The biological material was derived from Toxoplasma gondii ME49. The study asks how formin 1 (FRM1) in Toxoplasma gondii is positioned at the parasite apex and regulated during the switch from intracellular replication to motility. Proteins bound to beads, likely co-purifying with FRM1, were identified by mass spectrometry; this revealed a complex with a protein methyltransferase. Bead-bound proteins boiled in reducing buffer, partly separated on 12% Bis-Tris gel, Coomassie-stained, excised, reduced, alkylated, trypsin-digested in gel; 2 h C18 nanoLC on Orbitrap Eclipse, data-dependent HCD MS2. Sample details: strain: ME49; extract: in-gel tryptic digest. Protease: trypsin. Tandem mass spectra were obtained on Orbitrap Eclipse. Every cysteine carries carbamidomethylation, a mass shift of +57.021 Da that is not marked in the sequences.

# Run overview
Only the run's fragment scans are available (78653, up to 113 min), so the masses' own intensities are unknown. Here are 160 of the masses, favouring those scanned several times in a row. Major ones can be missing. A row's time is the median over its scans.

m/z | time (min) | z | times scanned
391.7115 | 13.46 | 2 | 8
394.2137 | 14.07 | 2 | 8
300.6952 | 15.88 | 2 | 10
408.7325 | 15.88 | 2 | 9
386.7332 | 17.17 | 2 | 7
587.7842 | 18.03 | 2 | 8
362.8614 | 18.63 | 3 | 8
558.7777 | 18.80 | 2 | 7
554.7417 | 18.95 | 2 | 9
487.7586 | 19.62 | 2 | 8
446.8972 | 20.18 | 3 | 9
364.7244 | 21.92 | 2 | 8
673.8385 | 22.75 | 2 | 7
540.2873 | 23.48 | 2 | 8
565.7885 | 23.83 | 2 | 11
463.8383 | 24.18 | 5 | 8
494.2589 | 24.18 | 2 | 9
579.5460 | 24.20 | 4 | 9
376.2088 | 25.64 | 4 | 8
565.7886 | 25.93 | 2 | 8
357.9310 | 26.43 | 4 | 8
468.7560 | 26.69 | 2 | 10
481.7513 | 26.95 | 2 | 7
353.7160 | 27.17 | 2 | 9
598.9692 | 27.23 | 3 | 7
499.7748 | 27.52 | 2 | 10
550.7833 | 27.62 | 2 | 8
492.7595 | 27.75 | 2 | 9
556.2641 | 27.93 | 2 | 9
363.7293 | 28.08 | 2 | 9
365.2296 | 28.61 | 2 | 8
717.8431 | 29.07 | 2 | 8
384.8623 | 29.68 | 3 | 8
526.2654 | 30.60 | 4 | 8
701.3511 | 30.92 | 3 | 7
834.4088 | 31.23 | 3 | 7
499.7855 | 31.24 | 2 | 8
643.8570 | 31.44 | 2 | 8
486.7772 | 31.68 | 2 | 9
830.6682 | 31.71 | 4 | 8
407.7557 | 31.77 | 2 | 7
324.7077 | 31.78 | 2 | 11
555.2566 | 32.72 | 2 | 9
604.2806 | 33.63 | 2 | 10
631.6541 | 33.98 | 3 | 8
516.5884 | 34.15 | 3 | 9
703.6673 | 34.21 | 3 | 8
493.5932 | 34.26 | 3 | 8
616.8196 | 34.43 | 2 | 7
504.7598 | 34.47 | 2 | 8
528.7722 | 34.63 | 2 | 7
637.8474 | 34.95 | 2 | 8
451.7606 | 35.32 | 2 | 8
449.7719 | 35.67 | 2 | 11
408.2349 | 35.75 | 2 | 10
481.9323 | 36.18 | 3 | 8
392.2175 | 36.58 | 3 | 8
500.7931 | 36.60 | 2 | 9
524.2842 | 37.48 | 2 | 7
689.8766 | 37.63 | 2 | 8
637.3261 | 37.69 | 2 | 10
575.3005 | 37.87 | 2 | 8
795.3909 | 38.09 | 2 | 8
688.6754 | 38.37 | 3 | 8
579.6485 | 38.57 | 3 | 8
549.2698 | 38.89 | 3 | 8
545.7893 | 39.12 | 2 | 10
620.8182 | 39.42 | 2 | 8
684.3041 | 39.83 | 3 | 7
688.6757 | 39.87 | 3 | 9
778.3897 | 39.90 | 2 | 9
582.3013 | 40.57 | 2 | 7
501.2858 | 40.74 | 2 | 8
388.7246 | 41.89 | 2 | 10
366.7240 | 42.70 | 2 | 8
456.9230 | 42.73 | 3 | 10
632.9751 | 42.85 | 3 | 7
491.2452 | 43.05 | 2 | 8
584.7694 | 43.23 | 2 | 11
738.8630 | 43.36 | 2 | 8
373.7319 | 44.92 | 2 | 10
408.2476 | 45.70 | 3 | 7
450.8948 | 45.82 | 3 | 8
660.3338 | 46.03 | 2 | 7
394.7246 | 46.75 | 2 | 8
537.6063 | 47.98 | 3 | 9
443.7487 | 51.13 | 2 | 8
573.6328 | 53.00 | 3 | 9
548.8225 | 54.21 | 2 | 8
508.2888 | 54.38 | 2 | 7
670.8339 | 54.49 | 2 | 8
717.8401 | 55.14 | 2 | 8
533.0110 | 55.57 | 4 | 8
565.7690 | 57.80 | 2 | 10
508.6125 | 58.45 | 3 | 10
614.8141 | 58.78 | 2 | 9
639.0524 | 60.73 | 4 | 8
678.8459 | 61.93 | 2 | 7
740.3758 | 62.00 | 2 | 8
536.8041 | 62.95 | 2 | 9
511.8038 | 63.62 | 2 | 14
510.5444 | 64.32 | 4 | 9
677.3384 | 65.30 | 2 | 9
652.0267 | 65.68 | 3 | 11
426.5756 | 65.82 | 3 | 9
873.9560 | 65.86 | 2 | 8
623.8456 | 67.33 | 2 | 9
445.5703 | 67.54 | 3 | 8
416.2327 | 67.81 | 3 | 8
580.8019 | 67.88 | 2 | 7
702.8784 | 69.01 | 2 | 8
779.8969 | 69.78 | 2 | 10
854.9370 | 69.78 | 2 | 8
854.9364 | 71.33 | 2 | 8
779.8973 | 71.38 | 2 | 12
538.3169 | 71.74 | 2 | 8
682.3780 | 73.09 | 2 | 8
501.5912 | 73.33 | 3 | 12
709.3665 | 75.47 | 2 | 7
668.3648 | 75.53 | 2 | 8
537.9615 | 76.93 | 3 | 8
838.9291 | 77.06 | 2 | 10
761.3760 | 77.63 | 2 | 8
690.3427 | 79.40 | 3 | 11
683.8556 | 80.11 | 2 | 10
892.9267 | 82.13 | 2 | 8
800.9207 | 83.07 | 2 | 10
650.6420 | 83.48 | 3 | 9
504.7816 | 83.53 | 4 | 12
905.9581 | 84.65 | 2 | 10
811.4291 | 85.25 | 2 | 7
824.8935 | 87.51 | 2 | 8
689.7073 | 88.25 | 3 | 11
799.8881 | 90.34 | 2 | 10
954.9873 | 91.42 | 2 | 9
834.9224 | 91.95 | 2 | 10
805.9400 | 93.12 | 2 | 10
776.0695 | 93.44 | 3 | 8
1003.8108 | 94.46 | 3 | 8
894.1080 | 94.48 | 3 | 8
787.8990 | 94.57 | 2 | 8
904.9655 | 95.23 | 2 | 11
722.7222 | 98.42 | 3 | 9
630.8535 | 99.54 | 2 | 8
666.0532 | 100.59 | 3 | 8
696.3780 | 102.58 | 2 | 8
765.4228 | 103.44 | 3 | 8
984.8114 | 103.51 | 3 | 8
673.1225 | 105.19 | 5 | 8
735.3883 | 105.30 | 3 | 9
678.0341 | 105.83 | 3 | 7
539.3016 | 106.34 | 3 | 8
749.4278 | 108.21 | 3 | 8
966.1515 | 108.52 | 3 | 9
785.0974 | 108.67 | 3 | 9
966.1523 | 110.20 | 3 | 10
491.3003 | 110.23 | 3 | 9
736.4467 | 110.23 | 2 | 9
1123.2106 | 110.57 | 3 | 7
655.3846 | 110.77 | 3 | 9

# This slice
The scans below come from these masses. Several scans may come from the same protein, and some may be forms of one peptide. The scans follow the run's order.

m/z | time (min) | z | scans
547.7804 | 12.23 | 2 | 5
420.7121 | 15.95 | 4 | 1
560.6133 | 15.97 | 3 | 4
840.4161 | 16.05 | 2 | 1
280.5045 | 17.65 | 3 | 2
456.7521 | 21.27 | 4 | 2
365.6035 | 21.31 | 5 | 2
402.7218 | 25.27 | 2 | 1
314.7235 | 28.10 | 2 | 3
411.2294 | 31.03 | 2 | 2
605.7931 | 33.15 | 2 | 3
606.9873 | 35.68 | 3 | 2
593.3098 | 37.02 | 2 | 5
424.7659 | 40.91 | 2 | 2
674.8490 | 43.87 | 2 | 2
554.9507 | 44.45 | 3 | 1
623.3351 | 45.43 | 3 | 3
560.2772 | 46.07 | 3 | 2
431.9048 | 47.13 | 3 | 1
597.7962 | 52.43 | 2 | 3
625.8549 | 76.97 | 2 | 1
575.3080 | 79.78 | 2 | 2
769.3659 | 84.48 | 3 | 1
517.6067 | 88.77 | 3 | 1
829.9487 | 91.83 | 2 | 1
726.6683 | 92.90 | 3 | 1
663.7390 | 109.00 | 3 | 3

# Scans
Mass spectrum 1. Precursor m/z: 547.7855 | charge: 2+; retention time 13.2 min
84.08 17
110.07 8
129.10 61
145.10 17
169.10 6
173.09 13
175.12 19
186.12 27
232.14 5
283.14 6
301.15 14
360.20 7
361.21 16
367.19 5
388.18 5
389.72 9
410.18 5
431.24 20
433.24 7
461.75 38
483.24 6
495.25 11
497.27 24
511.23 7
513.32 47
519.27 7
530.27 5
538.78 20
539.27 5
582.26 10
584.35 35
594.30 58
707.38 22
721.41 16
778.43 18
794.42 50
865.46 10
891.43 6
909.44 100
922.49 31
Matches:
* TAGSGHAPQLR, 0.90
Identified fragments:
84.08 17 n/a
110.07 8 immonium H
129.10 61 n/a
145.10 17 a2
169.10 6 int. AP
173.09 13 b2
175.12 19 y1
186.12 27 n/a
232.14 5 n/a
283.14 6 n/a
301.15 14 n/a
360.20 7 n/a
361.21 16 y6^2
367.19 5 n/a
388.18 5 n/a
389.72 9 y7^2
410.18 5 n/a
431.24 20 n/a
433.24 7 y8^2
461.75 38 y9^2
483.24 6 n/a
495.25 11 n/a
497.27 24 y10^2
511.23 7 b6
513.32 47 y4
519.27 7 n/a
530.27 5 n/a
538.78 20 prec-18^2
539.27 5 n/a
582.26 10 b7
584.35 35 y5
594.30 58 n/a
707.38 22 n/a
721.41 16 y6
778.43 18 y7
794.42 50 n/a
865.46 10 y8
891.43 6 n/a
909.44 100 n/a
922.49 31 y9

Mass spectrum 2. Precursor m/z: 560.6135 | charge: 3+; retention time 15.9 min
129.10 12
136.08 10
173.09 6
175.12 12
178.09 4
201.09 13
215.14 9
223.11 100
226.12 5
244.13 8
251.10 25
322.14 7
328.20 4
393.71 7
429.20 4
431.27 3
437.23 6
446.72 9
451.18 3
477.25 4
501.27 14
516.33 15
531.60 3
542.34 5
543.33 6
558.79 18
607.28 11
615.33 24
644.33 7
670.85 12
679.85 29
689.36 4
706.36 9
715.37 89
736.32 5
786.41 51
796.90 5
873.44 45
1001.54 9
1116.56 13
Matches:
* SYAEIDKSPEEQKR, 0.99
Identified fragments:
129.10 12 n/a
136.08 10 immonium Y
173.09 6 int. AE-28
175.12 12 y1
178.09 4 n/a
201.09 13 int. AE
215.14 9 n/a
223.11 100 a2
226.12 5 n/a
244.13 8 int. DK
251.10 25 b2
322.14 7 b3
328.20 4 n/a
393.71 7 y6^2
429.20 4 int. AEID
431.27 3 y3
437.23 6 y7^2
446.72 9 n/a
451.18 3 b4
477.25 4 y12^3
501.27 14 y8^2
516.33 15 n/a
531.60 3 y13^3
542.34 5 n/a
543.33 6 n/a
558.79 18 y9^2
607.28 11 n/a
615.33 24 y10^2
644.33 7 n/a
670.85 12 y11-18^2
679.85 29 y11^2
689.36 4 y5
706.36 9 y12-18^2
715.37 89 y12^2
736.32 5 n/a
786.41 51 y6
796.90 5 y13^2
873.44 45 y7
1001.54 9 y8
1116.56 13 y9

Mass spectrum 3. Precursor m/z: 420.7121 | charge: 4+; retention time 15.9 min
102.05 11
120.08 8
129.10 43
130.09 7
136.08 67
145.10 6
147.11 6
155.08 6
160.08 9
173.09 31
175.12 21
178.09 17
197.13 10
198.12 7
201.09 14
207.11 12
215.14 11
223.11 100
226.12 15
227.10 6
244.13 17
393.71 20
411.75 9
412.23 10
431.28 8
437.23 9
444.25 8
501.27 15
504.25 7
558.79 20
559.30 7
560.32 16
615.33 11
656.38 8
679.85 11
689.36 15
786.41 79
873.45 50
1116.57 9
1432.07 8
The same neutral mass as scan 2, in a different charge state and at about the same time. Recurring here: that scan's y6^2, y7, y7^2, y8^2, y9, y9^2, y10^2 and y11^2.
Matches:
* SYAEIDKSPEEQKR, 0.99
Identified fragments:
102.05 11 immonium E
120.08 8 n/a
129.10 43 n/a
130.09 7 n/a
136.08 67 immonium Y
145.10 6 n/a
147.11 6 n/a
155.08 6 n/a
160.08 9 n/a
173.09 31 int. AE-28
175.12 21 y1
178.09 17 n/a
197.13 10 n/a
198.12 7 n/a
201.09 14 int. AE
207.11 12 n/a
215.14 11 n/a
223.11 100 a2
226.12 15 n/a
227.10 6 int. PE
244.13 17 int. DK
393.71 20 y6^2
411.75 9 n/a
412.23 10 n/a
431.28 8 y3
437.23 9 y7^2
444.25 8 int. IDKS
501.27 15 y8^2
504.25 7 n/a
558.79 20 y9^2
559.30 7 n/a
560.32 16 y4
615.33 11 y10^2
656.38 8 n/a
679.85 11 y11^2
689.36 15 y5
786.41 79 y6
873.45 50 y7
1116.57 9 y9
1432.07 8 n/a

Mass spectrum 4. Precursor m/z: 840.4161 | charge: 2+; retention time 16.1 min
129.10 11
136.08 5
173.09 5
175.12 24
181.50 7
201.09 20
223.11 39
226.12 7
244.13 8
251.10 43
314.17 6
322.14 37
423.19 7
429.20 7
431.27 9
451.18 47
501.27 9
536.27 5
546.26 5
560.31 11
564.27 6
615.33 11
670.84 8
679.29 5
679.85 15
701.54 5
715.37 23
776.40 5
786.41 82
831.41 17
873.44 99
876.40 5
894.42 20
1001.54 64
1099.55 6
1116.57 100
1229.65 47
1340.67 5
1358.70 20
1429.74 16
Same neutral mass as scan 2, in a different charge state and at about the same time. Shared peaks include scan 2's y6, y7, y8, y8^2, y9, y10^2, y11^2 and y12^2.
Matches:
* SYAEIDKSPEEQKR, 0.99
Identified fragments:
129.10 11 n/a
136.08 5 immonium Y
173.09 5 int. AE-28
175.12 24 y1
181.50 7 n/a
201.09 20 int. AE
223.11 39 a2
226.12 7 n/a
244.13 8 int. DK
251.10 43 b2
314.17 6 int. AEI
322.14 37 b3
423.19 7 a4
429.20 7 int. AEID
431.27 9 y3
451.18 47 b4
501.27 9 y8^2
536.27 5 a5
546.26 5 b5-18
560.31 11 y4
564.27 6 b5
615.33 11 y10^2
670.84 8 y11-18^2
679.29 5 b6
679.85 15 y11^2
701.54 5 n/a
715.37 23 y12^2
776.40 5 n/a
786.41 82 y6
831.41 17 prec-18^2
873.44 99 y7
876.40 5 b8-18
894.42 20 b8
1001.54 64 y8
1099.55 6 y9-17
1116.57 100 y9
1229.65 47 y10
1340.67 5 n/a
1358.70 20 y11
1429.74 16 y12

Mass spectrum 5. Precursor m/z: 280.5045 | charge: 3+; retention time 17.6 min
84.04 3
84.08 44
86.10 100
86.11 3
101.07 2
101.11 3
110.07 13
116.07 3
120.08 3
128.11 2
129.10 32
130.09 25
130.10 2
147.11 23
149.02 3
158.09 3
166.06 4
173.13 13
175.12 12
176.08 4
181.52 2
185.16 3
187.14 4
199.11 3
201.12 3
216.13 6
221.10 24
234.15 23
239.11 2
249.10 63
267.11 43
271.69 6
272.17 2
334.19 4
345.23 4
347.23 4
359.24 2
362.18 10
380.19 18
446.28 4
Matches:
* EHILLSK, 0.99
Identified fragments:
84.04 3 immonium E-18
84.08 44 immonium K-17
86.10 100 immonium L/I
86.11 3 n/a
101.07 2 n/a
101.11 3 immonium K
110.07 13 immonium H
116.07 3 n/a
120.08 3 n/a
128.11 2 n/a
129.10 32 y1-18
130.09 25 y1-17
130.10 2 n/a
147.11 23 y1
149.02 3 n/a
158.09 3 n/a
166.06 4 n/a
173.13 13 int. LS-28
175.12 12 n/a
176.08 4 n/a
181.52 2 n/a
185.16 3 n/a
187.14 4 n/a
199.11 3 n/a
201.12 3 int. LS
216.13 6 y2-18
221.10 24 n/a
234.15 23 y2
239.11 2 a2
249.10 63 b2-18
267.11 43 b2
271.69 6 n/a
272.17 2 n/a
334.19 4 n/a
345.23 4 n/a
347.23 4 y3
359.24 2 n/a
362.18 10 b3-18
380.19 18 b3
446.28 4 n/a

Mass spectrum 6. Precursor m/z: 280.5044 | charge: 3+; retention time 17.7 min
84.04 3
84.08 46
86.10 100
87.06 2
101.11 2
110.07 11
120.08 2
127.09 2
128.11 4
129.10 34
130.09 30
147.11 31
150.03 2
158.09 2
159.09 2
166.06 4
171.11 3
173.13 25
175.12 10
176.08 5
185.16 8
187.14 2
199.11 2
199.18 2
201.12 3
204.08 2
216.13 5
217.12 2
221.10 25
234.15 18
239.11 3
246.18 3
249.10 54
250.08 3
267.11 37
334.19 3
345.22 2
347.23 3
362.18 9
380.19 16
The same precursor as scan 5 and at about the same time. Shared peaks include that scan's b2, b3, y1, y2 and y3.
Matches:
* EHILLSK, 0.99
Identified fragments:
84.04 3 immonium E-18
84.08 46 immonium K-17
86.10 100 immonium L/I
87.06 2 n/a
101.11 2 immonium K
110.07 11 immonium H
120.08 2 n/a
127.09 2 n/a
128.11 4 n/a
129.10 34 y1-18
130.09 30 y1-17
147.11 31 y1
150.03 2 n/a
158.09 2 n/a
159.09 2 n/a
166.06 4 n/a
171.11 3 n/a
173.13 25 int. LS-28
175.12 10 n/a
176.08 5 n/a
185.16 8 n/a
187.14 2 n/a
199.11 2 n/a
199.18 2 n/a
201.12 3 int. LS
204.08 2 n/a
216.13 5 y2-18
217.12 2 y2-17
221.10 25 n/a
234.15 18 y2
239.11 3 a2
246.18 3 n/a
249.10 54 b2-18
250.08 3 n/a
267.11 37 b2
334.19 3 n/a
345.22 2 n/a
347.23 3 y3
362.18 9 b3-18
380.19 16 b3

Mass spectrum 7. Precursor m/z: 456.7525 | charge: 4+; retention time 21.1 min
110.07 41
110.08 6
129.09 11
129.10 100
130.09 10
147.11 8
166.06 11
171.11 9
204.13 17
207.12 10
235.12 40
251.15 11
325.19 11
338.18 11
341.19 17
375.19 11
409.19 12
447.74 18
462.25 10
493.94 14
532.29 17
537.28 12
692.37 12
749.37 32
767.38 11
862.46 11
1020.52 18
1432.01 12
Matches:
* TKPHLNIGTIGHVDHGK, 0.90
Identified fragments:
110.07 41 immonium H
110.08 6 n/a
129.09 11 n/a
129.10 100 y1-18
130.09 10 y1-17
147.11 8 y1
166.06 11 n/a
171.11 9 n/a
204.13 17 y2
207.12 10 n/a
235.12 40 n/a
251.15 11 n/a
325.19 11 n/a
338.18 11 n/a
341.19 17 y3
375.19 11 y7^2
409.19 12 n/a
447.74 18 n/a
462.25 10 int. PHLN
493.94 14 n/a
532.29 17 y15^3
537.28 12 y5-18
692.37 12 n/a
749.37 32 y7
767.38 11 n/a
862.46 11 y8
1020.52 18 y10
1432.01 12 n/a

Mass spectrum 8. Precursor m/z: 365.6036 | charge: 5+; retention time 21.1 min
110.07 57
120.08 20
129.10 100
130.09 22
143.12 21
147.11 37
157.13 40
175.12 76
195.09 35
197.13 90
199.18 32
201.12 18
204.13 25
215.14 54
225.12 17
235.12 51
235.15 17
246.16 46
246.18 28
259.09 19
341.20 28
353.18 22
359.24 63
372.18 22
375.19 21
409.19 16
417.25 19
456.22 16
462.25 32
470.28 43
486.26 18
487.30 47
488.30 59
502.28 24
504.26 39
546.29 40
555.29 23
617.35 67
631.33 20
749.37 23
The same neutral mass as scan 7, at another charge and at about the same time. The peaks in common include scan 7's y1, y2, y3, y7 and y7^2.
Matches:
* TKPHLNIGTIGHVDHGK, 0.90
Identified fragments:
110.07 57 immonium H
120.08 20 n/a
129.10 100 y1-18
130.09 22 y1-17
143.12 21 n/a
147.11 37 y1
157.13 40 n/a
175.12 76 n/a
195.09 35 n/a
197.13 90 n/a
199.18 32 n/a
201.12 18 n/a
204.13 25 y2
215.14 54 n/a
225.12 17 n/a
235.12 51 n/a
235.15 17 n/a
246.16 46 n/a
246.18 28 n/a
259.09 19 n/a
341.20 28 y3
353.18 22 n/a
359.24 63 n/a
372.18 22 n/a
375.19 21 y7^2
409.19 16 n/a
417.25 19 n/a
456.22 16 y4
462.25 32 n/a
470.28 43 n/a
486.26 18 n/a
487.30 47 n/a
488.30 59 n/a
502.28 24 n/a
504.26 39 n/a
546.29 40 n/a
555.29 23 y5
617.35 67 n/a
631.33 20 n/a
749.37 23 y7

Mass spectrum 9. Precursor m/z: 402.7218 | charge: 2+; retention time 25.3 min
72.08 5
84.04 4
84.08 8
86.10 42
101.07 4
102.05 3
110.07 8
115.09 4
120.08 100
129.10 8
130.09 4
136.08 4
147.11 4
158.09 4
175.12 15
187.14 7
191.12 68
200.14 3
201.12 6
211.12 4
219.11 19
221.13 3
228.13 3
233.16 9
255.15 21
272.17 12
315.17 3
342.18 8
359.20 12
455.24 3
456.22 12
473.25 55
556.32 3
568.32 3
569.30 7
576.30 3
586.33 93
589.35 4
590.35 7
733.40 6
Matches:
* AFLNSPR, 0.99
Identified fragments:
72.08 5 n/a
84.04 4 n/a
84.08 8 n/a
86.10 42 immonium L/I
101.07 4 n/a
102.05 3 n/a
110.07 8 n/a
115.09 4 n/a
120.08 100 immonium F
129.10 8 n/a
130.09 4 n/a
136.08 4 n/a
147.11 4 n/a
158.09 4 y1-17
175.12 15 y1
187.14 7 n/a
191.12 68 a2
200.14 3 int. LN-28
201.12 6 n/a
211.12 4 n/a
219.11 19 b2
221.13 3 n/a
228.13 3 int. LN
233.16 9 n/a
255.15 21 y2-17
272.17 12 y2
315.17 3 int. LNS
342.18 8 y3-17
359.20 12 y3
455.24 3 y4-18
456.22 12 y4-17
473.25 55 y4
556.32 3 n/a
568.32 3 y5-18
569.30 7 y5-17
576.30 3 n/a
586.33 93 y5
589.35 4 n/a
590.35 7 n/a
733.40 6 y6

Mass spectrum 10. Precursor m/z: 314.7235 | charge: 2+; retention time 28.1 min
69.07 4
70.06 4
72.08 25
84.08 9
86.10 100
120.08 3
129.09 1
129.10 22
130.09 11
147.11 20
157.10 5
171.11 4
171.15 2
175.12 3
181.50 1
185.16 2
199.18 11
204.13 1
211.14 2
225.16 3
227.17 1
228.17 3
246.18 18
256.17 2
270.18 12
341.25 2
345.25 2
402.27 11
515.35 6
Matches: not identified

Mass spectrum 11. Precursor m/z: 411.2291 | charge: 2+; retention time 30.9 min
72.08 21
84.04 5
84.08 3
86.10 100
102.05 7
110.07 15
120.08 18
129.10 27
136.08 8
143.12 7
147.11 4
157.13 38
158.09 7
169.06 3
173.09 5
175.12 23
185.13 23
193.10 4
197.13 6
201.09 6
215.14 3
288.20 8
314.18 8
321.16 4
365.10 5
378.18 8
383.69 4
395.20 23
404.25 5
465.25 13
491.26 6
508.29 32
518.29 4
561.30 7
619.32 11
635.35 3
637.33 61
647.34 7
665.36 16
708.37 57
Matches:
* LAELGYR, 0.99
Identified fragments:
72.08 21 n/a
84.04 5 immonium E-18
84.08 3 n/a
86.10 100 immonium L/I
102.05 7 immonium E
110.07 15 n/a
120.08 18 n/a
129.10 27 n/a
136.08 8 immonium Y
143.12 7 n/a
147.11 4 n/a
157.13 38 a2
158.09 7 y1-17
169.06 3 n/a
173.09 5 int. AE-28
175.12 23 y1
185.13 23 b2
193.10 4 n/a
197.13 6 n/a
201.09 6 int. AE
215.14 3 n/a
288.20 8 n/a
314.18 8 n/a
321.16 4 y2-17
365.10 5 n/a
378.18 8 y3-17
383.69 4 n/a
395.20 23 y3
404.25 5 n/a
465.25 13 n/a
491.26 6 y4-17
508.29 32 y4
518.29 4 n/a
561.30 7 n/a
619.32 11 y5-18
635.35 3 n/a
637.33 61 y5
647.34 7 b6
665.36 16 n/a
708.37 57 y6

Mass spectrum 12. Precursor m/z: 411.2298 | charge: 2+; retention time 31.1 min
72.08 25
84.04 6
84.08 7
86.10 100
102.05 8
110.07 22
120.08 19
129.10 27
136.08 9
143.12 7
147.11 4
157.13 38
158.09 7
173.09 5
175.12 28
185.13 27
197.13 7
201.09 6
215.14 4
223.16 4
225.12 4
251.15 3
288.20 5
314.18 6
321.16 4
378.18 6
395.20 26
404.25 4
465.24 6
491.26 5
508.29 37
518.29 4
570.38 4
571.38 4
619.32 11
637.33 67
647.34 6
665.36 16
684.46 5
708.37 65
Same precursor as scan 11 and at about the same time. Shared peaks include that scan's b2, b6, y1, y3, y4, y5 and y6.
Matches:
* LAELGYR, 0.99
Identified fragments:
72.08 25 n/a
84.04 6 immonium E-18
84.08 7 n/a
86.10 100 immonium L/I
102.05 8 immonium E
110.07 22 n/a
120.08 19 n/a
129.10 27 n/a
136.08 9 immonium Y
143.12 7 n/a
147.11 4 n/a
157.13 38 a2
158.09 7 y1-17
173.09 5 int. AE-28
175.12 28 y1
185.13 27 b2
197.13 7 n/a
201.09 6 int. AE
215.14 4 n/a
223.16 4 n/a
225.12 4 n/a
251.15 3 n/a
288.20 5 n/a
314.18 6 b3
321.16 4 y2-17
378.18 6 y3-17
395.20 26 y3
404.25 4 n/a
465.24 6 n/a
491.26 5 y4-17
508.29 37 y4
518.29 4 n/a
570.38 4 n/a
571.38 4 n/a
619.32 11 y5-18
637.33 67 y5
647.34 6 b6
665.36 16 n/a
684.46 5 n/a
708.37 65 y6

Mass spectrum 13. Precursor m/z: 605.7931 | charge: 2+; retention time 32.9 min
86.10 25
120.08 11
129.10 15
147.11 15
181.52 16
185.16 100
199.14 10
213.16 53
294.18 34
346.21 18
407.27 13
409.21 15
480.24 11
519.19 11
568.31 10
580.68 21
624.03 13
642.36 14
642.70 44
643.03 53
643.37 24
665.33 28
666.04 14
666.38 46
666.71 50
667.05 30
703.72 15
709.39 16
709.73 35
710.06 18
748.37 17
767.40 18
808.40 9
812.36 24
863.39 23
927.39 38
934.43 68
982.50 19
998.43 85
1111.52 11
Matches:
* VLADM(ox)GQADFK, 0.99
Identified fragments:
86.10 25 immonium L/I
120.08 11 immonium F
129.10 15 y1-18
147.11 15 y1
181.52 16 n/a
185.16 100 a2
199.14 10 n/a
213.16 53 b2
294.18 34 y2
346.21 18 n/a
407.27 13 n/a
409.21 15 y3
480.24 11 y4
519.19 11 n/a
568.31 10 n/a
580.68 21 n/a
624.03 13 n/a
642.36 14 n/a
642.70 44 n/a
643.03 53 n/a
643.37 24 n/a
665.33 28 y6
666.04 14 n/a
666.38 46 n/a
666.71 50 n/a
667.05 30 n/a
703.72 15 n/a
709.39 16 n/a
709.73 35 n/a
710.06 18 n/a
748.37 17 y7-64
767.40 18 n/a
808.40 9 n/a
812.36 24 y7
863.39 23 y8-64
927.39 38 y8
934.43 68 y9-64
982.50 19 n/a
998.43 85 y9
1111.52 11 y10

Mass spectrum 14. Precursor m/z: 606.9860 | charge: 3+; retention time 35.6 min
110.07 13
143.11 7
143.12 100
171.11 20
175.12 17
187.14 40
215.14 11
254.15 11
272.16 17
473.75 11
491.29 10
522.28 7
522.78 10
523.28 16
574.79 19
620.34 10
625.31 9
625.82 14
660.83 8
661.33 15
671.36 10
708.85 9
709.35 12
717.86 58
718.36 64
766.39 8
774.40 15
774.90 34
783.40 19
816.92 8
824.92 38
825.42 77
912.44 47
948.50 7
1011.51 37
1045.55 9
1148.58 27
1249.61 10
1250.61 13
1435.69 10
Matches:
* GITINATHVEYETSKR, 0.99
Identified fragments:
110.07 13 immonium H
143.11 7 n/a
143.12 100 a2
171.11 20 b2
175.12 17 y1
187.14 40 int. IT-28
215.14 11 int. IT
254.15 11 b3-18
272.16 17 b3
473.75 11 n/a
491.29 10 y4
522.28 7 n/a
522.78 10 n/a
523.28 16 n/a
574.79 19 y9^2
620.34 10 y5
625.31 9 y10^2
625.82 14 y10^2 iso1
660.83 8 y11^2
661.33 15 n/a
671.36 10 n/a
708.85 9 y12-18^2
709.35 12 y12-18^2 iso1
717.86 58 y12^2
718.36 64 y12^2 iso1
766.39 8 n/a
774.40 15 y13^2
774.90 34 n/a
783.40 19 y6
816.92 8 n/a
824.92 38 y14^2
825.42 77 n/a
912.44 47 y7
948.50 7 n/a
1011.51 37 y8
1045.55 9 n/a
1148.58 27 y9
1249.61 10 y10
1250.61 13 y10 iso1
1435.69 10 n/a

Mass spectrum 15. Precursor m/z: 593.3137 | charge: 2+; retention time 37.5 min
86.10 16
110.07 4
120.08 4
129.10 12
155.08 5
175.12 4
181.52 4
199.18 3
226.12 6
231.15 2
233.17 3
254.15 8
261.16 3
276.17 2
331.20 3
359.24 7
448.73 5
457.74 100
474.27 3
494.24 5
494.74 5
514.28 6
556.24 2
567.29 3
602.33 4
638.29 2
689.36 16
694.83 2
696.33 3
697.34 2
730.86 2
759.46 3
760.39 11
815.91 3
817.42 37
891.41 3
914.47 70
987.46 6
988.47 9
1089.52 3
Matches:
* ASLPGASQDLAR, 0.99
Identified fragments:
86.10 16 immonium L/I
110.07 4 n/a
120.08 4 n/a
129.10 12 n/a
155.08 5 int. PG
175.12 4 y1
181.52 4 n/a
199.18 3 n/a
226.12 6 int. PGA
231.15 2 n/a
233.17 3 n/a
254.15 8 b3-18
261.16 3 n/a
276.17 2 n/a
331.20 3 n/a
359.24 7 y3
448.73 5 y9-18^2
457.74 100 y9^2
474.27 3 y4
494.24 5 n/a
494.74 5 n/a
514.28 6 y10^2
556.24 2 int. PGASQD
567.29 3 n/a
602.33 4 y5
638.29 2 n/a
689.36 16 y6
694.83 2 n/a
696.33 3 n/a
697.34 2 n/a
730.86 2 n/a
759.46 3 n/a
760.39 11 y7
815.91 3 n/a
817.42 37 y8
891.41 3 n/a
914.47 70 y9
987.46 6 n/a
988.47 9 n/a
1089.52 3 n/a

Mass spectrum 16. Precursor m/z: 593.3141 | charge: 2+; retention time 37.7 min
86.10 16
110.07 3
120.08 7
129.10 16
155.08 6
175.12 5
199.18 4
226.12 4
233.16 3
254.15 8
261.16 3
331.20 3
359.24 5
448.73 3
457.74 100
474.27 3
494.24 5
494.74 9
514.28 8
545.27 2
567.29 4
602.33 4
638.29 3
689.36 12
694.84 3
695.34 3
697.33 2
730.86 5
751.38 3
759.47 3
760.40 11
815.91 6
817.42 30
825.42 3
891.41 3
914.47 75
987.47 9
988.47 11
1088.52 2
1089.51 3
The same precursor as scan 15 and at about the same time. Recurring here: scan 15's y4, y5, y6, y7, y8, y9, y9^2 and y10^2.
Matches:
* ASLPGASQDLAR, 0.99
Identified fragments:
86.10 16 immonium L/I
110.07 3 n/a
120.08 7 n/a
129.10 16 n/a
155.08 6 int. PG
175.12 5 y1
199.18 4 n/a
226.12 4 int. PGA
233.16 3 n/a
254.15 8 b3-18
261.16 3 n/a
331.20 3 n/a
359.24 5 y3
448.73 3 y9-18^2
457.74 100 y9^2
474.27 3 y4
494.24 5 n/a
494.74 9 n/a
514.28 8 y10^2
545.27 2 n/a
567.29 4 n/a
602.33 4 y5
638.29 3 n/a
689.36 12 y6
694.84 3 n/a
695.34 3 b8-17
697.33 2 n/a
730.86 5 n/a
751.38 3 n/a
759.47 3 n/a
760.40 11 y7
815.91 6 n/a
817.42 30 y8
825.42 3 n/a
891.41 3 n/a
914.47 75 y9
987.47 9 n/a
988.47 11 n/a
1088.52 2 n/a
1089.51 3 n/a

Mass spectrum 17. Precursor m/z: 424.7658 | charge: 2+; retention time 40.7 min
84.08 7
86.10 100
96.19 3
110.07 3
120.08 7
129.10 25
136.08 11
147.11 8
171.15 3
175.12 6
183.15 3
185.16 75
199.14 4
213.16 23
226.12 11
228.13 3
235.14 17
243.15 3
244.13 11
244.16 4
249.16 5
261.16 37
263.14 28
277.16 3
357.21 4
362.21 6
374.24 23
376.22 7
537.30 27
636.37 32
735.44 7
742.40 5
Matches:
* LVVYLNK, 0.99
Identified fragments:
84.08 7 immonium K-17
86.10 100 immonium L/I
96.19 3 n/a
110.07 3 n/a
120.08 7 n/a
129.10 25 y1-18
136.08 11 immonium Y
147.11 8 y1
171.15 3 int. VV-28
175.12 6 n/a
183.15 3 n/a
185.16 75 a2
199.14 4 int. VV
213.16 23 b2
226.12 11 n/a
228.13 3 int. LN
235.14 17 int. VY-28
243.15 3 y2-18
244.13 11 y2-17
244.16 4 n/a
249.16 5 int. YL-28
261.16 37 y2
263.14 28 int. VY
277.16 3 int. YL
357.21 4 y3-17
362.21 6 int. VVY
374.24 23 y3
376.22 7 int. VYL
537.30 27 y4
636.37 32 y5
735.44 7 y6
742.40 5 n/a

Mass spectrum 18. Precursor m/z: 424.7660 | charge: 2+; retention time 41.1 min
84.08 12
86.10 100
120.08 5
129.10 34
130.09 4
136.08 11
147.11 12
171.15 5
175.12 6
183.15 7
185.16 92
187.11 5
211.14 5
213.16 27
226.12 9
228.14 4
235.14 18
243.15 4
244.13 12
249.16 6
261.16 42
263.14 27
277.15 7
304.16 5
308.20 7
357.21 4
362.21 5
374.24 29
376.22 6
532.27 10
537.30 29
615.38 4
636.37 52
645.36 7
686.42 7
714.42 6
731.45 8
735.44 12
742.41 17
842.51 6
The same precursor as scan 17 and at about the same time. Recurring here: scan 17's b2, y1, y2, y3, y4, y5 and y6.
Matches:
* LVVYLNK, 0.99
Identified fragments:
84.08 12 immonium K-17
86.10 100 immonium L/I
120.08 5 n/a
129.10 34 y1-18
130.09 4 y1-17
136.08 11 immonium Y
147.11 12 y1
171.15 5 n/a
175.12 6 n/a
183.15 7 n/a
185.16 92 a2
187.11 5 n/a
211.14 5 n/a
213.16 27 b2
226.12 9 n/a
228.14 4 int. LN
235.14 18 int. VY-28
243.15 4 y2-18
244.13 12 y2-17
249.16 6 int. YL-28
261.16 42 y2
263.14 27 int. VY
277.15 7 int. YL
304.16 5 n/a
308.20 7 n/a
357.21 4 y3-17
362.21 5 int. VVY
374.24 29 y3
376.22 6 int. VYL
532.27 10 n/a
537.30 29 y4
615.38 4 n/a
636.37 52 y5
645.36 7 n/a
686.42 7 n/a
714.42 6 n/a
731.45 8 n/a
735.44 12 y6
742.41 17 n/a
842.51 6 n/a

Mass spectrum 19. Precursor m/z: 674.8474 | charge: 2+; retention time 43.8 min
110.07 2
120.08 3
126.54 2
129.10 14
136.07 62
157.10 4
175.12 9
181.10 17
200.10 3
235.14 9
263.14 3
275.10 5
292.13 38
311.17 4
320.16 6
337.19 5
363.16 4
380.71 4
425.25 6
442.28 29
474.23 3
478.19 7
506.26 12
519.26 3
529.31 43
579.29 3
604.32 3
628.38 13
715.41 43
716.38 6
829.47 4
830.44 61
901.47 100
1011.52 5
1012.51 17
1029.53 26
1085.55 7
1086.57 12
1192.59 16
Matches:
* GVYQADSVSPGLR, 0.99
Identified fragments:
110.07 2 n/a
120.08 3 n/a
126.54 2 n/a
129.10 14 a2
136.07 62 immonium Y
157.10 4 b2
175.12 9 y1
181.10 17 n/a
200.10 3 int. QA
235.14 9 int. VY-28
263.14 3 int. VY
275.10 5 n/a
292.13 38 int. YQ
311.17 4 n/a
320.16 6 b3
337.19 5 n/a
363.16 4 int. YQA
380.71 4 n/a
425.25 6 y4-17
442.28 29 y4
474.23 3 n/a
478.19 7 int. YQAD
506.26 12 y10-18^2
519.26 3 n/a
529.31 43 y5
579.29 3 n/a
604.32 3 n/a
628.38 13 y6
715.41 43 y7
716.38 6 n/a
829.47 4 n/a
830.44 61 y8
901.47 100 y9
1011.52 5 y10-18
1012.51 17 y10-17
1029.53 26 y10
1085.55 7 n/a
1086.57 12 n/a
1192.59 16 y11

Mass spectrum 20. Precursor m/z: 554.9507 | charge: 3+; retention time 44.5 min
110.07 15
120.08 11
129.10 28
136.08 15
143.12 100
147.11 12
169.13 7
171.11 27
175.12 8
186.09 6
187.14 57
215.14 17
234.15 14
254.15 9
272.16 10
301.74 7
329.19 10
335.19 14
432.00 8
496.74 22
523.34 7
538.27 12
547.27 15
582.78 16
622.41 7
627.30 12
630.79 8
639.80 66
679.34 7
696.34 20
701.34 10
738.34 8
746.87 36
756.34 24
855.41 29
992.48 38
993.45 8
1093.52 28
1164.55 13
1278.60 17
Relative to scan 14, the neutral mass is about 156.11 Da lighter. Recurring here: scan 14's b2 and b3. Shifted by that mass: scan 14's y4 to 335.19 (y3 here), y6 to 627.30 (y5 here), y7 to 756.34 (y6 here), y8 to 855.41 (y7 here), y9 to 992.48 (y8 here).
Matches:
* GITINATHVEYETSK, 0.99
Identified fragments:
110.07 15 immonium H
120.08 11 n/a
129.10 28 y1-18
136.08 15 immonium Y
143.12 100 a2
147.11 12 y1
169.13 7 n/a
171.11 27 b2
175.12 8 n/a
186.09 6 int. NA
187.14 57 int. IT-28
215.14 17 int. IT
234.15 14 y2
254.15 9 b3-18
272.16 10 b3
301.74 7 n/a
329.19 10 n/a
335.19 14 y3
432.00 8 n/a
496.74 22 y8^2
523.34 7 n/a
538.27 12 y9-18^2
547.27 15 y9^2
582.78 16 y10^2
622.41 7 n/a
627.30 12 y5
630.79 8 y11-18^2
639.80 66 y11^2
679.34 7 n/a
696.34 20 y12^2
701.34 10 n/a
738.34 8 y6-18
746.87 36 y13^2
756.34 24 y6
855.41 29 y7
992.48 38 y8
993.45 8 n/a
1093.52 28 y9
1164.55 13 y10
1278.60 17 y11

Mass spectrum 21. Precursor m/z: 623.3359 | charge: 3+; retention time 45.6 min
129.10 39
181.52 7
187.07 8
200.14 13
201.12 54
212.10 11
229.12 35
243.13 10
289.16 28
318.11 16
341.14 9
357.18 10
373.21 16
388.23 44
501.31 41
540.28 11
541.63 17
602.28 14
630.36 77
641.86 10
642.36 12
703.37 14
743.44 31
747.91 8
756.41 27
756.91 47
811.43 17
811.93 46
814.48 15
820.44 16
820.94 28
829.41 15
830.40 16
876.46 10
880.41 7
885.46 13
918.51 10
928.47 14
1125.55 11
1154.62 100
Matches:
* VEQGTAKPNEAIEIVGGR, 0.99
Identified fragments:
129.10 39 n/a
181.52 7 n/a
187.07 8 n/a
200.14 13 int. AK
201.12 54 a2
212.10 11 int. PN
229.12 35 b2
243.13 10 int. IE
289.16 28 y3
318.11 16 n/a
341.14 9 int. PNE
357.18 10 b3
373.21 16 n/a
388.23 44 y4
501.31 41 y5
540.28 11 n/a
541.63 17 n/a
602.28 14 n/a
630.36 77 y6
641.86 10 y12^2
642.36 12 y12^2 iso1
703.37 14 n/a
743.44 31 y7
747.91 8 n/a
756.41 27 y15^2
756.91 47 y15^2 iso1
811.43 17 b8
811.93 46 y16-17^2
814.48 15 y8
820.44 16 y16^2
820.94 28 y16^2 iso1
829.41 15 n/a
830.40 16 n/a
876.46 10 n/a
880.41 7 n/a
885.46 13 n/a
918.51 10 n/a
928.47 14 n/a
1125.55 11 b11
1154.62 100 y11

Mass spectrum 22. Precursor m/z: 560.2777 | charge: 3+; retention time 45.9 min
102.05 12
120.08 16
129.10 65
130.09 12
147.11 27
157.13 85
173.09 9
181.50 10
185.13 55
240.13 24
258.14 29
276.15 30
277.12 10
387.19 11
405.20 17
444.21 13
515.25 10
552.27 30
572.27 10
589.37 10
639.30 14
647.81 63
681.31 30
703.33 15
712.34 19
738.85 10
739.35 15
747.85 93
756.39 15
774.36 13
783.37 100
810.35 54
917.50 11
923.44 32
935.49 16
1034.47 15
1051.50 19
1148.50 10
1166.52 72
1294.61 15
Matches:
* LAAEKDQLEEFEEK, 0.99
Identified fragments:
102.05 12 immonium E
120.08 16 immonium F
129.10 65 y1-18
130.09 12 y1-17
147.11 27 y1
157.13 85 a2
173.09 9 n/a
181.50 10 n/a
185.13 55 b2
240.13 24 n/a
258.14 29 y2-18
276.15 30 y2
277.12 10 int. EF
387.19 11 y3-18
405.20 17 y3
444.21 13 int. AEKD
515.25 10 n/a
552.27 30 y4
572.27 10 n/a
589.37 10 n/a
639.30 14 y10-17^2
647.81 63 y10^2
681.31 30 y5
703.33 15 y11-18^2
712.34 19 y11^2
738.85 10 y12-18^2
739.35 15 y12-18^2 iso1
747.85 93 y12^2
756.39 15 b7
774.36 13 y13-18^2
783.37 100 y13^2
810.35 54 y6
917.50 11 n/a
923.44 32 y7
935.49 16 n/a
1034.47 15 y8-17
1051.50 19 y8
1148.50 10 y9-18
1166.52 72 y9
1294.61 15 y10

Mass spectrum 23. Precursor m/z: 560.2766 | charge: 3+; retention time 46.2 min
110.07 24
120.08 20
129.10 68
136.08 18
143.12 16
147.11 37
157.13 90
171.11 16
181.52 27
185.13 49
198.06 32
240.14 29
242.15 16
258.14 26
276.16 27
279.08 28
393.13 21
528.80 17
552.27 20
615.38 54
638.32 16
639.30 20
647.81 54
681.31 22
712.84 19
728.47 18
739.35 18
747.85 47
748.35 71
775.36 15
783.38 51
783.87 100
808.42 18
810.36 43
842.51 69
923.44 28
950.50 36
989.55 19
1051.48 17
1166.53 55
Same precursor as scan 22 and at about the same time. Recurring here: that scan's y4, y5, y6, y7, y9, y10^2, y12^2 and y13^2.
Matches:
* LAAEKDQLEEFEEK, 0.99
Identified fragments:
110.07 24 n/a
120.08 20 immonium F
129.10 68 y1-18
136.08 18 n/a
143.12 16 n/a
147.11 37 y1
157.13 90 a2
171.11 16 n/a
181.52 27 n/a
185.13 49 b2
198.06 32 n/a
240.14 29 n/a
242.15 16 int. QL
258.14 26 y2-18
276.16 27 y2
279.08 28 n/a
393.13 21 n/a
528.80 17 n/a
552.27 20 y4
615.38 54 n/a
638.32 16 n/a
639.30 20 y10-17^2
647.81 54 y10^2
681.31 22 y5
712.84 19 n/a
728.47 18 n/a
739.35 18 n/a
747.85 47 y12^2
748.35 71 y12^2 iso1
775.36 15 n/a
783.38 51 y13^2
783.87 100 n/a
808.42 18 n/a
810.36 43 y6
842.51 69 n/a
923.44 28 y7
950.50 36 n/a
989.55 19 n/a
1051.48 17 n/a
1166.53 55 y9
Probable second peptide in the scan: MM(ox)NLGAQLVK (2+, m/z 560.80): 279.08: b2 | 393.13: b3 | 615.38: y6 | 728.47: y7 | 842.51: y8 | 989.55: y9

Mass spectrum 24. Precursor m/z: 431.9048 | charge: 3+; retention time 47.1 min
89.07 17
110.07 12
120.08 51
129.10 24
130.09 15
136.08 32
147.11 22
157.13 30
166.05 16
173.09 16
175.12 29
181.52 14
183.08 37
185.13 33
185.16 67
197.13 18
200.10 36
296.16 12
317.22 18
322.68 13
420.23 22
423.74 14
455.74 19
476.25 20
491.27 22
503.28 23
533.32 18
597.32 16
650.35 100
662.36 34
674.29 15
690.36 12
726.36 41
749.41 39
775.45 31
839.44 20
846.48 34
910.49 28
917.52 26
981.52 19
Matches:
* AQIAALEM(ox)FRK, 0.99
Identified fragments:
89.07 17 n/a
110.07 12 n/a
120.08 51 immonium F
129.10 24 y1-18
130.09 15 y1-17
136.08 32 n/a
147.11 22 y1
157.13 30 n/a
166.05 16 n/a
173.09 16 n/a
175.12 29 n/a
181.52 14 n/a
183.08 37 b2-17
185.13 33 n/a
185.16 67 n/a
197.13 18 n/a
200.10 36 b2
296.16 12 b3-17
317.22 18 n/a
322.68 13 n/a
420.23 22 y6^2
423.74 14 y7-64^2
455.74 19 y7^2
476.25 20 n/a
491.27 22 y8^2
503.28 23 n/a
533.32 18 y4-64
597.32 16 y4
650.35 100 n/a
662.36 34 y5-64
674.29 15 n/a
690.36 12 n/a
726.36 41 y5
749.41 39 n/a
775.45 31 y6-64
839.44 20 y6
846.48 34 y7-64
910.49 28 y7
917.52 26 y8-64
981.52 19 y8

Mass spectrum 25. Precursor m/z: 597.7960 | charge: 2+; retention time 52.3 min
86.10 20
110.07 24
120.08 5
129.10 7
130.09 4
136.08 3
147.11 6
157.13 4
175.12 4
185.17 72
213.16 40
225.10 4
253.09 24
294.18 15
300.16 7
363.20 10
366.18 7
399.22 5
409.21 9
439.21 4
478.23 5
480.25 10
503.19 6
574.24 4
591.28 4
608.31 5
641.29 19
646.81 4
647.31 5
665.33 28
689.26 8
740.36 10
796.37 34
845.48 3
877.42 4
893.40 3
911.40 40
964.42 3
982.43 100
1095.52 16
Against scan 13, this peptide measures about 15.99 Da lighter. The peaks in common include scan 13's b2, y1, y2, y3, y4 and y6. Shifted by that mass: scan 13's y7 to 796.37, y8 to 911.40, y9 to 982.43, y10 to 1095.52.
Matches:
* VLADMGQADFK, 0.99
Identified fragments:
86.10 20 immonium L/I
110.07 24 n/a
120.08 5 immonium F
129.10 7 y1-18
130.09 4 y1-17
136.08 3 n/a
147.11 6 y1
157.13 4 n/a
175.12 4 n/a
185.17 72 a2
213.16 40 b2
225.10 4 n/a
253.09 24 n/a
294.18 15 y2
300.16 7 int. LAD
363.20 10 n/a
366.18 7 n/a
399.22 5 b4
409.21 9 y3
439.21 4 n/a
478.23 5 n/a
480.25 10 y4
503.19 6 n/a
574.24 4 n/a
591.28 4 y5-17
608.31 5 y5
641.29 19 n/a
646.81 4 n/a
647.31 5 n/a
665.33 28 y6
689.26 8 n/a
740.36 10 n/a
796.37 34 y7
845.48 3 n/a
877.42 4 n/a
893.40 3 n/a
911.40 40 y8
964.42 3 y9-18
982.43 100 y9
1095.52 16 y10

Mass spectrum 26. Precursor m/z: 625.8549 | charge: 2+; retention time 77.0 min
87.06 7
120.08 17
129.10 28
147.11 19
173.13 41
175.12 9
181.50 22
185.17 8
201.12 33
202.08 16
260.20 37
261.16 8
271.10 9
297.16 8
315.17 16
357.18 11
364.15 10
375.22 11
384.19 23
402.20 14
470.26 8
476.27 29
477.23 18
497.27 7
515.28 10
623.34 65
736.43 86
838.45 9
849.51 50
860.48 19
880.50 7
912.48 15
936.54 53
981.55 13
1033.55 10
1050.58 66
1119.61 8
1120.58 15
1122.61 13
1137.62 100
Matches:
* ISNSLLFTDIK, 0.99
Identified fragments:
87.06 7 immonium N
120.08 17 immonium F
129.10 28 y1-18
147.11 19 y1
173.13 41 a2
175.12 9 n/a
181.50 22 n/a
185.17 8 n/a
201.12 33 b2
202.08 16 int. SN
260.20 37 y2
261.16 8 int. LF
271.10 9 n/a
297.16 8 b3-18
315.17 16 b3
357.18 11 n/a
364.15 10 int. FTD
375.22 11 y3
384.19 23 b4-18
402.20 14 b4
470.26 8 n/a
476.27 29 y4
477.23 18 int. LFTD
497.27 7 b5-18
515.28 10 b5
623.34 65 y5
736.43 86 y6
838.45 9 n/a
849.51 50 y7
860.48 19 n/a
880.50 7 n/a
912.48 15 n/a
936.54 53 y8
981.55 13 n/a
1033.55 10 y9-17
1050.58 66 y9
1119.61 8 y10-18
1120.58 15 y10-17
1122.61 13 n/a
1137.62 100 y10

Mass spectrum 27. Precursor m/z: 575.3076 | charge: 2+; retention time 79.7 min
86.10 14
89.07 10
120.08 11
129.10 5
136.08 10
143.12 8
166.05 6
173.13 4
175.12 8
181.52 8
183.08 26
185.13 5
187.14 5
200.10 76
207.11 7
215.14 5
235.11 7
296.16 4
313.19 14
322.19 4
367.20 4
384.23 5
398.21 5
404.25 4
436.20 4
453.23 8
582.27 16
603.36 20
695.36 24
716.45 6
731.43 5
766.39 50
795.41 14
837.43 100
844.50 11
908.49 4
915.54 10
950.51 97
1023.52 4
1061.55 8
Against scan 24, this peptide measures about 144.09 Da lighter. Recurring here: scan 24's b2. Shifted by that mass: that scan's y4 to 453.23 (y3 here), y5 to 582.27 (y4 here), y6 to 695.36 (y5 here), y7 to 766.39 (y6 here), y8 to 837.43 (y7 here).
Matches:
* AQIAALEMFR, 0.99
Identified fragments:
86.10 14 immonium L/I
89.07 10 n/a
120.08 11 immonium F
129.10 5 n/a
136.08 10 n/a
143.12 8 n/a
166.05 6 n/a
173.13 4 n/a
175.12 8 y1
181.52 8 n/a
183.08 26 b2-17
185.13 5 int. IA
187.14 5 n/a
200.10 76 b2
207.11 7 n/a
215.14 5 n/a
235.11 7 n/a
296.16 4 b3-17
313.19 14 b3
322.19 4 y2
367.20 4 b4-17
384.23 5 b4
398.21 5 n/a
404.25 4 n/a
436.20 4 y3-17
453.23 8 y3
582.27 16 y4
603.36 20 n/a
695.36 24 y5
716.45 6 n/a
731.43 5 n/a
766.39 50 y6
795.41 14 n/a
837.43 100 y7
844.50 11 n/a
908.49 4 n/a
915.54 10 n/a
950.51 97 y8
1023.52 4 n/a
1061.55 8 y9-17

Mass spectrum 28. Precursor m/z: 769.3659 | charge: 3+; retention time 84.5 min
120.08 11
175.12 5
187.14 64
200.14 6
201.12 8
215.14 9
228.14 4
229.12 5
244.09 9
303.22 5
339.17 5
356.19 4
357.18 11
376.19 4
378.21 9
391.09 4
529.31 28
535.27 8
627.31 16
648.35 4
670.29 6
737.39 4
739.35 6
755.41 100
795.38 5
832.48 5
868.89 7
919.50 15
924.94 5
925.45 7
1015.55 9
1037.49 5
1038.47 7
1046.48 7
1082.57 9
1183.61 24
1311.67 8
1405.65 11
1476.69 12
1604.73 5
Matches:
* TIQDLMQACDDFIPEPERK, 0.99
Identified fragments:
120.08 11 immonium F
175.12 5 n/a
187.14 64 a2
200.14 6 n/a
201.12 8 int. DL-28
215.14 9 b2
228.14 4 n/a
229.12 5 int. DL
244.09 9 int. QD
303.22 5 y2
339.17 5 n/a
356.19 4 n/a
357.18 11 int. IQD
376.19 4 int. DFI
378.21 9 y6^2
391.09 4 int. CDD
529.31 28 y4
535.27 8 n/a
627.31 16 n/a
648.35 4 n/a
670.29 6 n/a
737.39 4 y6-18
739.35 6 n/a
755.41 100 y6
795.38 5 n/a
832.48 5 n/a
868.89 7 n/a
919.50 15 n/a
924.94 5 y15^2
925.45 7 n/a
1015.55 9 y8
1037.49 5 y17-18^2
1038.47 7 n/a
1046.48 7 y17^2
1082.57 9 n/a
1183.61 24 n/a
1311.67 8 n/a
1405.65 11 y11
1476.69 12 y12
1604.73 5 y13

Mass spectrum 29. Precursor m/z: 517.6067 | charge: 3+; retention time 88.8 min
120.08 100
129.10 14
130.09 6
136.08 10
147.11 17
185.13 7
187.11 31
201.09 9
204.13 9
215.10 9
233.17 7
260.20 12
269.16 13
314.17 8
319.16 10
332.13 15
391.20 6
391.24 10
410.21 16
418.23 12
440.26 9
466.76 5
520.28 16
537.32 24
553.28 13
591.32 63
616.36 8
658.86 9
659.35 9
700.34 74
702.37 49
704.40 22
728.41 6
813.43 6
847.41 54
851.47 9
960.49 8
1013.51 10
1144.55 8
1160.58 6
Matches:
* FSRPPDFLAEMLK, 0.99
Identified fragments:
120.08 100 immonium F
129.10 14 y1-18
130.09 6 y1-17
136.08 10 n/a
147.11 17 y1
185.13 7 int. LA
187.11 31 n/a
201.09 9 int. AE
204.13 9 n/a
215.10 9 n/a
233.17 7 n/a
260.20 12 y2
269.16 13 n/a
314.17 8 int. LAE
319.16 10 n/a
332.13 15 int. AEM
391.20 6 n/a
391.24 10 y3
410.21 16 n/a
418.23 12 n/a
440.26 9 n/a
466.76 5 n/a
520.28 16 y4
537.32 24 n/a
553.28 13 n/a
591.32 63 y5
616.36 8 n/a
658.86 9 y11^2
659.35 9 n/a
700.34 74 b6
702.37 49 y12^2
704.40 22 y6
728.41 6 n/a
813.43 6 n/a
847.41 54 b7
851.47 9 y7
960.49 8 b8
1013.51 10 n/a
1144.55 8 n/a
1160.58 6 b10

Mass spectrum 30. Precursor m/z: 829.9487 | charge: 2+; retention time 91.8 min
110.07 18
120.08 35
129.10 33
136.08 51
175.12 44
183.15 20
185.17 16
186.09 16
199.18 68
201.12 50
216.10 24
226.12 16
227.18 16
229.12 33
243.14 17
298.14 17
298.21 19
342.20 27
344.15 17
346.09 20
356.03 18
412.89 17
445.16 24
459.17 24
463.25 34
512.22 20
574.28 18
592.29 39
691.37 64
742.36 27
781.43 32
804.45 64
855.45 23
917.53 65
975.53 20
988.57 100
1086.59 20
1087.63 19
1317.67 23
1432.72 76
Matches:
* LLDDDVALLVESQTK, 0.99
Identified fragments:
110.07 18 n/a
120.08 35 n/a
129.10 33 y1-18
136.08 51 n/a
175.12 44 n/a
183.15 20 n/a
185.17 16 n/a
186.09 16 n/a
199.18 68 a2
201.12 50 int. LD-28
216.10 24 int. SQ
226.12 16 n/a
227.18 16 b2
229.12 33 int. LD
243.14 17 n/a
298.14 17 n/a
298.21 19 int. ALL
342.20 27 b3
344.15 17 int. LDD
346.09 20 int. DDD
356.03 18 n/a
412.89 17 n/a
445.16 24 int. DDDV
459.17 24 int. LDDD
463.25 34 y4
512.22 20 n/a
574.28 18 y5-18
592.29 39 y5
691.37 64 y6
742.36 27 b7
781.43 32 n/a
804.45 64 y7
855.45 23 b8
917.53 65 y8
975.53 20 n/a
988.57 100 y9
1086.59 20 n/a
1087.63 19 y10
1317.67 23 n/a
1432.72 76 y13

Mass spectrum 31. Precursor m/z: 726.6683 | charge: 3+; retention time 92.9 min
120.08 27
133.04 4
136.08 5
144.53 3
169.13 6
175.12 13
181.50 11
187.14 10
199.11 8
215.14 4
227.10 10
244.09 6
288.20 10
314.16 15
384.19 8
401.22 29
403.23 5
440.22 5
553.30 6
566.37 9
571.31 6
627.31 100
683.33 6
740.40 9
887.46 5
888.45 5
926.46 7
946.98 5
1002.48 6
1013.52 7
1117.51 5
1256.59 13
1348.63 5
Relative to scan 28, this peptide measures about 128.09 Da lighter. Recurring here: scan 28's b2. Moved by the same mass, divided by the ion's charge: scan 28's y2 to 175.12 (y1 here), y4 to 401.22 (y3 here), y6 to 627.31 (y5 here), y6^2 to 314.16 (y5^2 here), y8 to 887.46 (y7 here).
Matches:
* TIQDLMQACDDFIPEPER, 0.99
Identified fragments:
120.08 27 immonium F
133.04 4 immonium C(cam)
136.08 5 n/a
144.53 3 n/a
169.13 6 n/a
175.12 13 y1
181.50 11 n/a
187.14 10 a2
199.11 8 int. PE-28
215.14 4 b2
227.10 10 int. PE
244.09 6 int. QD
288.20 10 n/a
314.16 15 y5^2
384.19 8 y3-17
401.22 29 y3
403.23 5 n/a
440.22 5 b4-18
553.30 6 b5-18
566.37 9 n/a
571.31 6 b5
627.31 100 y5
683.33 6 n/a
740.40 9 y6
887.46 5 y7
888.45 5 n/a
926.46 7 n/a
946.98 5 n/a
1002.48 6 y8
1013.52 7 n/a
1117.51 5 y9
1256.59 13 n/a
1348.63 5 n/a

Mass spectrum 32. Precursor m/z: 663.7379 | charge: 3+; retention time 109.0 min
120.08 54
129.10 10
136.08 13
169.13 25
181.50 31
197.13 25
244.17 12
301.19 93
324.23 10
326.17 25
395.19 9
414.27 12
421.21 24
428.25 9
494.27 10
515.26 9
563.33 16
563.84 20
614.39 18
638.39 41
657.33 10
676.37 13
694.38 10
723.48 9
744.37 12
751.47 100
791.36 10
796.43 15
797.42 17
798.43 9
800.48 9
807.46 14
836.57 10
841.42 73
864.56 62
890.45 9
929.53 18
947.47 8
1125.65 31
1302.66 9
Matches:
* KADLPLIIPVESVLSIPGK, 0.99
Identified fragments:
120.08 54 n/a
129.10 10 y1-18
136.08 13 n/a
169.13 25 int. PV-28
181.50 31 n/a
197.13 25 int. PV
244.17 12 n/a
301.19 93 y3
324.23 10 int. LPL
326.17 25 int. DLP
395.19 9 n/a
414.27 12 y4
421.21 24 n/a
428.25 9 b4
494.27 10 n/a
515.26 9 n/a
563.33 16 y11^2
563.84 20 y11^2 iso1
614.39 18 y6
638.39 41 b6
657.33 10 n/a
676.37 13 n/a
694.38 10 n/a
723.48 9 a7
744.37 12 n/a
751.47 100 b7
791.36 10 n/a
796.43 15 n/a
797.42 17 n/a
798.43 9 n/a
800.48 9 y8
807.46 14 n/a
836.57 10 n/a
841.42 73 n/a
864.56 62 b8
890.45 9 n/a
929.53 18 y9
947.47 8 n/a
1125.65 31 y11
1302.66 9 n/a

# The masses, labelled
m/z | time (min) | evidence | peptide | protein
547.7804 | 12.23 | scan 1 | TAGSGHAPQLR | Translation initiation factor eIF2B subunit epsilon (A0A125YWB2)
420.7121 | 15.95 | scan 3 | SYAEIDKSPEEQKR | Elongation factor Tu (A0A125YJ84)
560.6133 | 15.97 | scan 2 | SYAEIDKSPEEQKR | Elongation factor Tu (A0A125YJ84)
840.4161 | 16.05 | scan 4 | SYAEIDKSPEEQKR | Elongation factor Tu (A0A125YJ84)
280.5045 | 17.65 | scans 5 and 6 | EHILLSK | Elongation factor Tu (A0A125YJ84)
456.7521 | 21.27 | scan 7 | TKPHLNIGTIGHVDHGK | Elongation factor Tu (A0A125YJ84)
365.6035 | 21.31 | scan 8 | TKPHLNIGTIGHVDHGK | Elongation factor Tu (A0A125YJ84)
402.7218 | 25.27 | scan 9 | AFLNSPR | Translation initiation factor eIF2B subunit epsilon (A0A125YWB2)
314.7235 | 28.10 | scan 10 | unknown | -
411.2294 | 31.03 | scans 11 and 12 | LAELGYR | rRNA-processing protein EBP2 (S8ERP6)
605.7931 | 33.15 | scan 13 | VLADM(ox)GQADFK | Elongation factor Tu (A0A125YJ84)
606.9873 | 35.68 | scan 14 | GITINATHVEYETSKR | Elongation factor Tu (A0A125YJ84)
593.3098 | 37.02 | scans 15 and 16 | ASLPGASQDLAR | rRNA-processing protein EBP2 (S8ERP6)
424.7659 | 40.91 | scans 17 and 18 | LVVYLNK | Elongation factor Tu (A0A125YJ84)
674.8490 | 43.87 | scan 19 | GVYQADSVSPGLR | Translation initiation factor eIF2B subunit epsilon (A0A125YWB2)
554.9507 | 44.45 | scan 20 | GITINATHVEYETSK | Elongation factor Tu (A0A125YJ84)
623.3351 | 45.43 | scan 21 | VEQGTAKPNEAIEIVGGR | Elongation factor Tu (A0A125YJ84)
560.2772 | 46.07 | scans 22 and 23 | LAAEKDQLEEFEEK | rRNA-processing protein EBP2 (S8ERP6)
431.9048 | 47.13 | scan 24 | AQIAALEM(ox)FRK | Elongation factor Tu (A0A125YJ84)
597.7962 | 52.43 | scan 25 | VLADMGQADFK | Elongation factor Tu (A0A125YJ84)
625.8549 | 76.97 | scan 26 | ISNSLLFTDIK | Translation initiation factor eIF2B subunit epsilon (A0A125YWB2)
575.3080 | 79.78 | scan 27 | AQIAALEMFR | Elongation factor Tu (A0A125YJ84)
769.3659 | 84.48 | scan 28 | TIQDLMQACDDFIPEPERK | Elongation factor Tu (A0A125YJ84)
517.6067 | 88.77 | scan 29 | FSRPPDFLAEMLK | rRNA-processing protein EBP2 (S8ERP6)
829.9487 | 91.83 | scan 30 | LLDDDVALLVESQTK | Translation initiation factor eIF2B subunit epsilon (A0A125YWB2)
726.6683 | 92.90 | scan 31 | TIQDLMQACDDFIPEPER | Elongation factor Tu (A0A125YJ84)
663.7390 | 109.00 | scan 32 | KADLPLIIPVESVLSIPGK | Elongation factor Tu (A0A125YJ84)

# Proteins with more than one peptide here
- Scans 1, 9, 19, 26 and 30: 5 peptides of Translation initiation factor eIF2B subunit epsilon (TGME49_274190, A0A125YWB2). These scans cover residues 232-246, 374-384, 389-401, 456-466 and 784-790 of its 809 residues.
- Scans 2, 3, 4, 5, 6, 7, 8, 13, 14, 17, 18, 20, 21, 24, 25, 27, 28, 31 and 32: 13 peptides of Elongation factor Tu (TGME49_262380, A0A125YJ84). These scans cover residues 162-178, 188-228, 271-277, 284-290, 343-379, 387-404 and 410-420 of its 552 residues.
- Scans 11, 12, 15, 16, 22, 23 and 29: 4 peptides of rRNA-processing protein EBP2 (TGME49_246730, S8ERP6). These scans cover residues 68-74, 163-174, 200-212 and 224-237 of its 349 residues.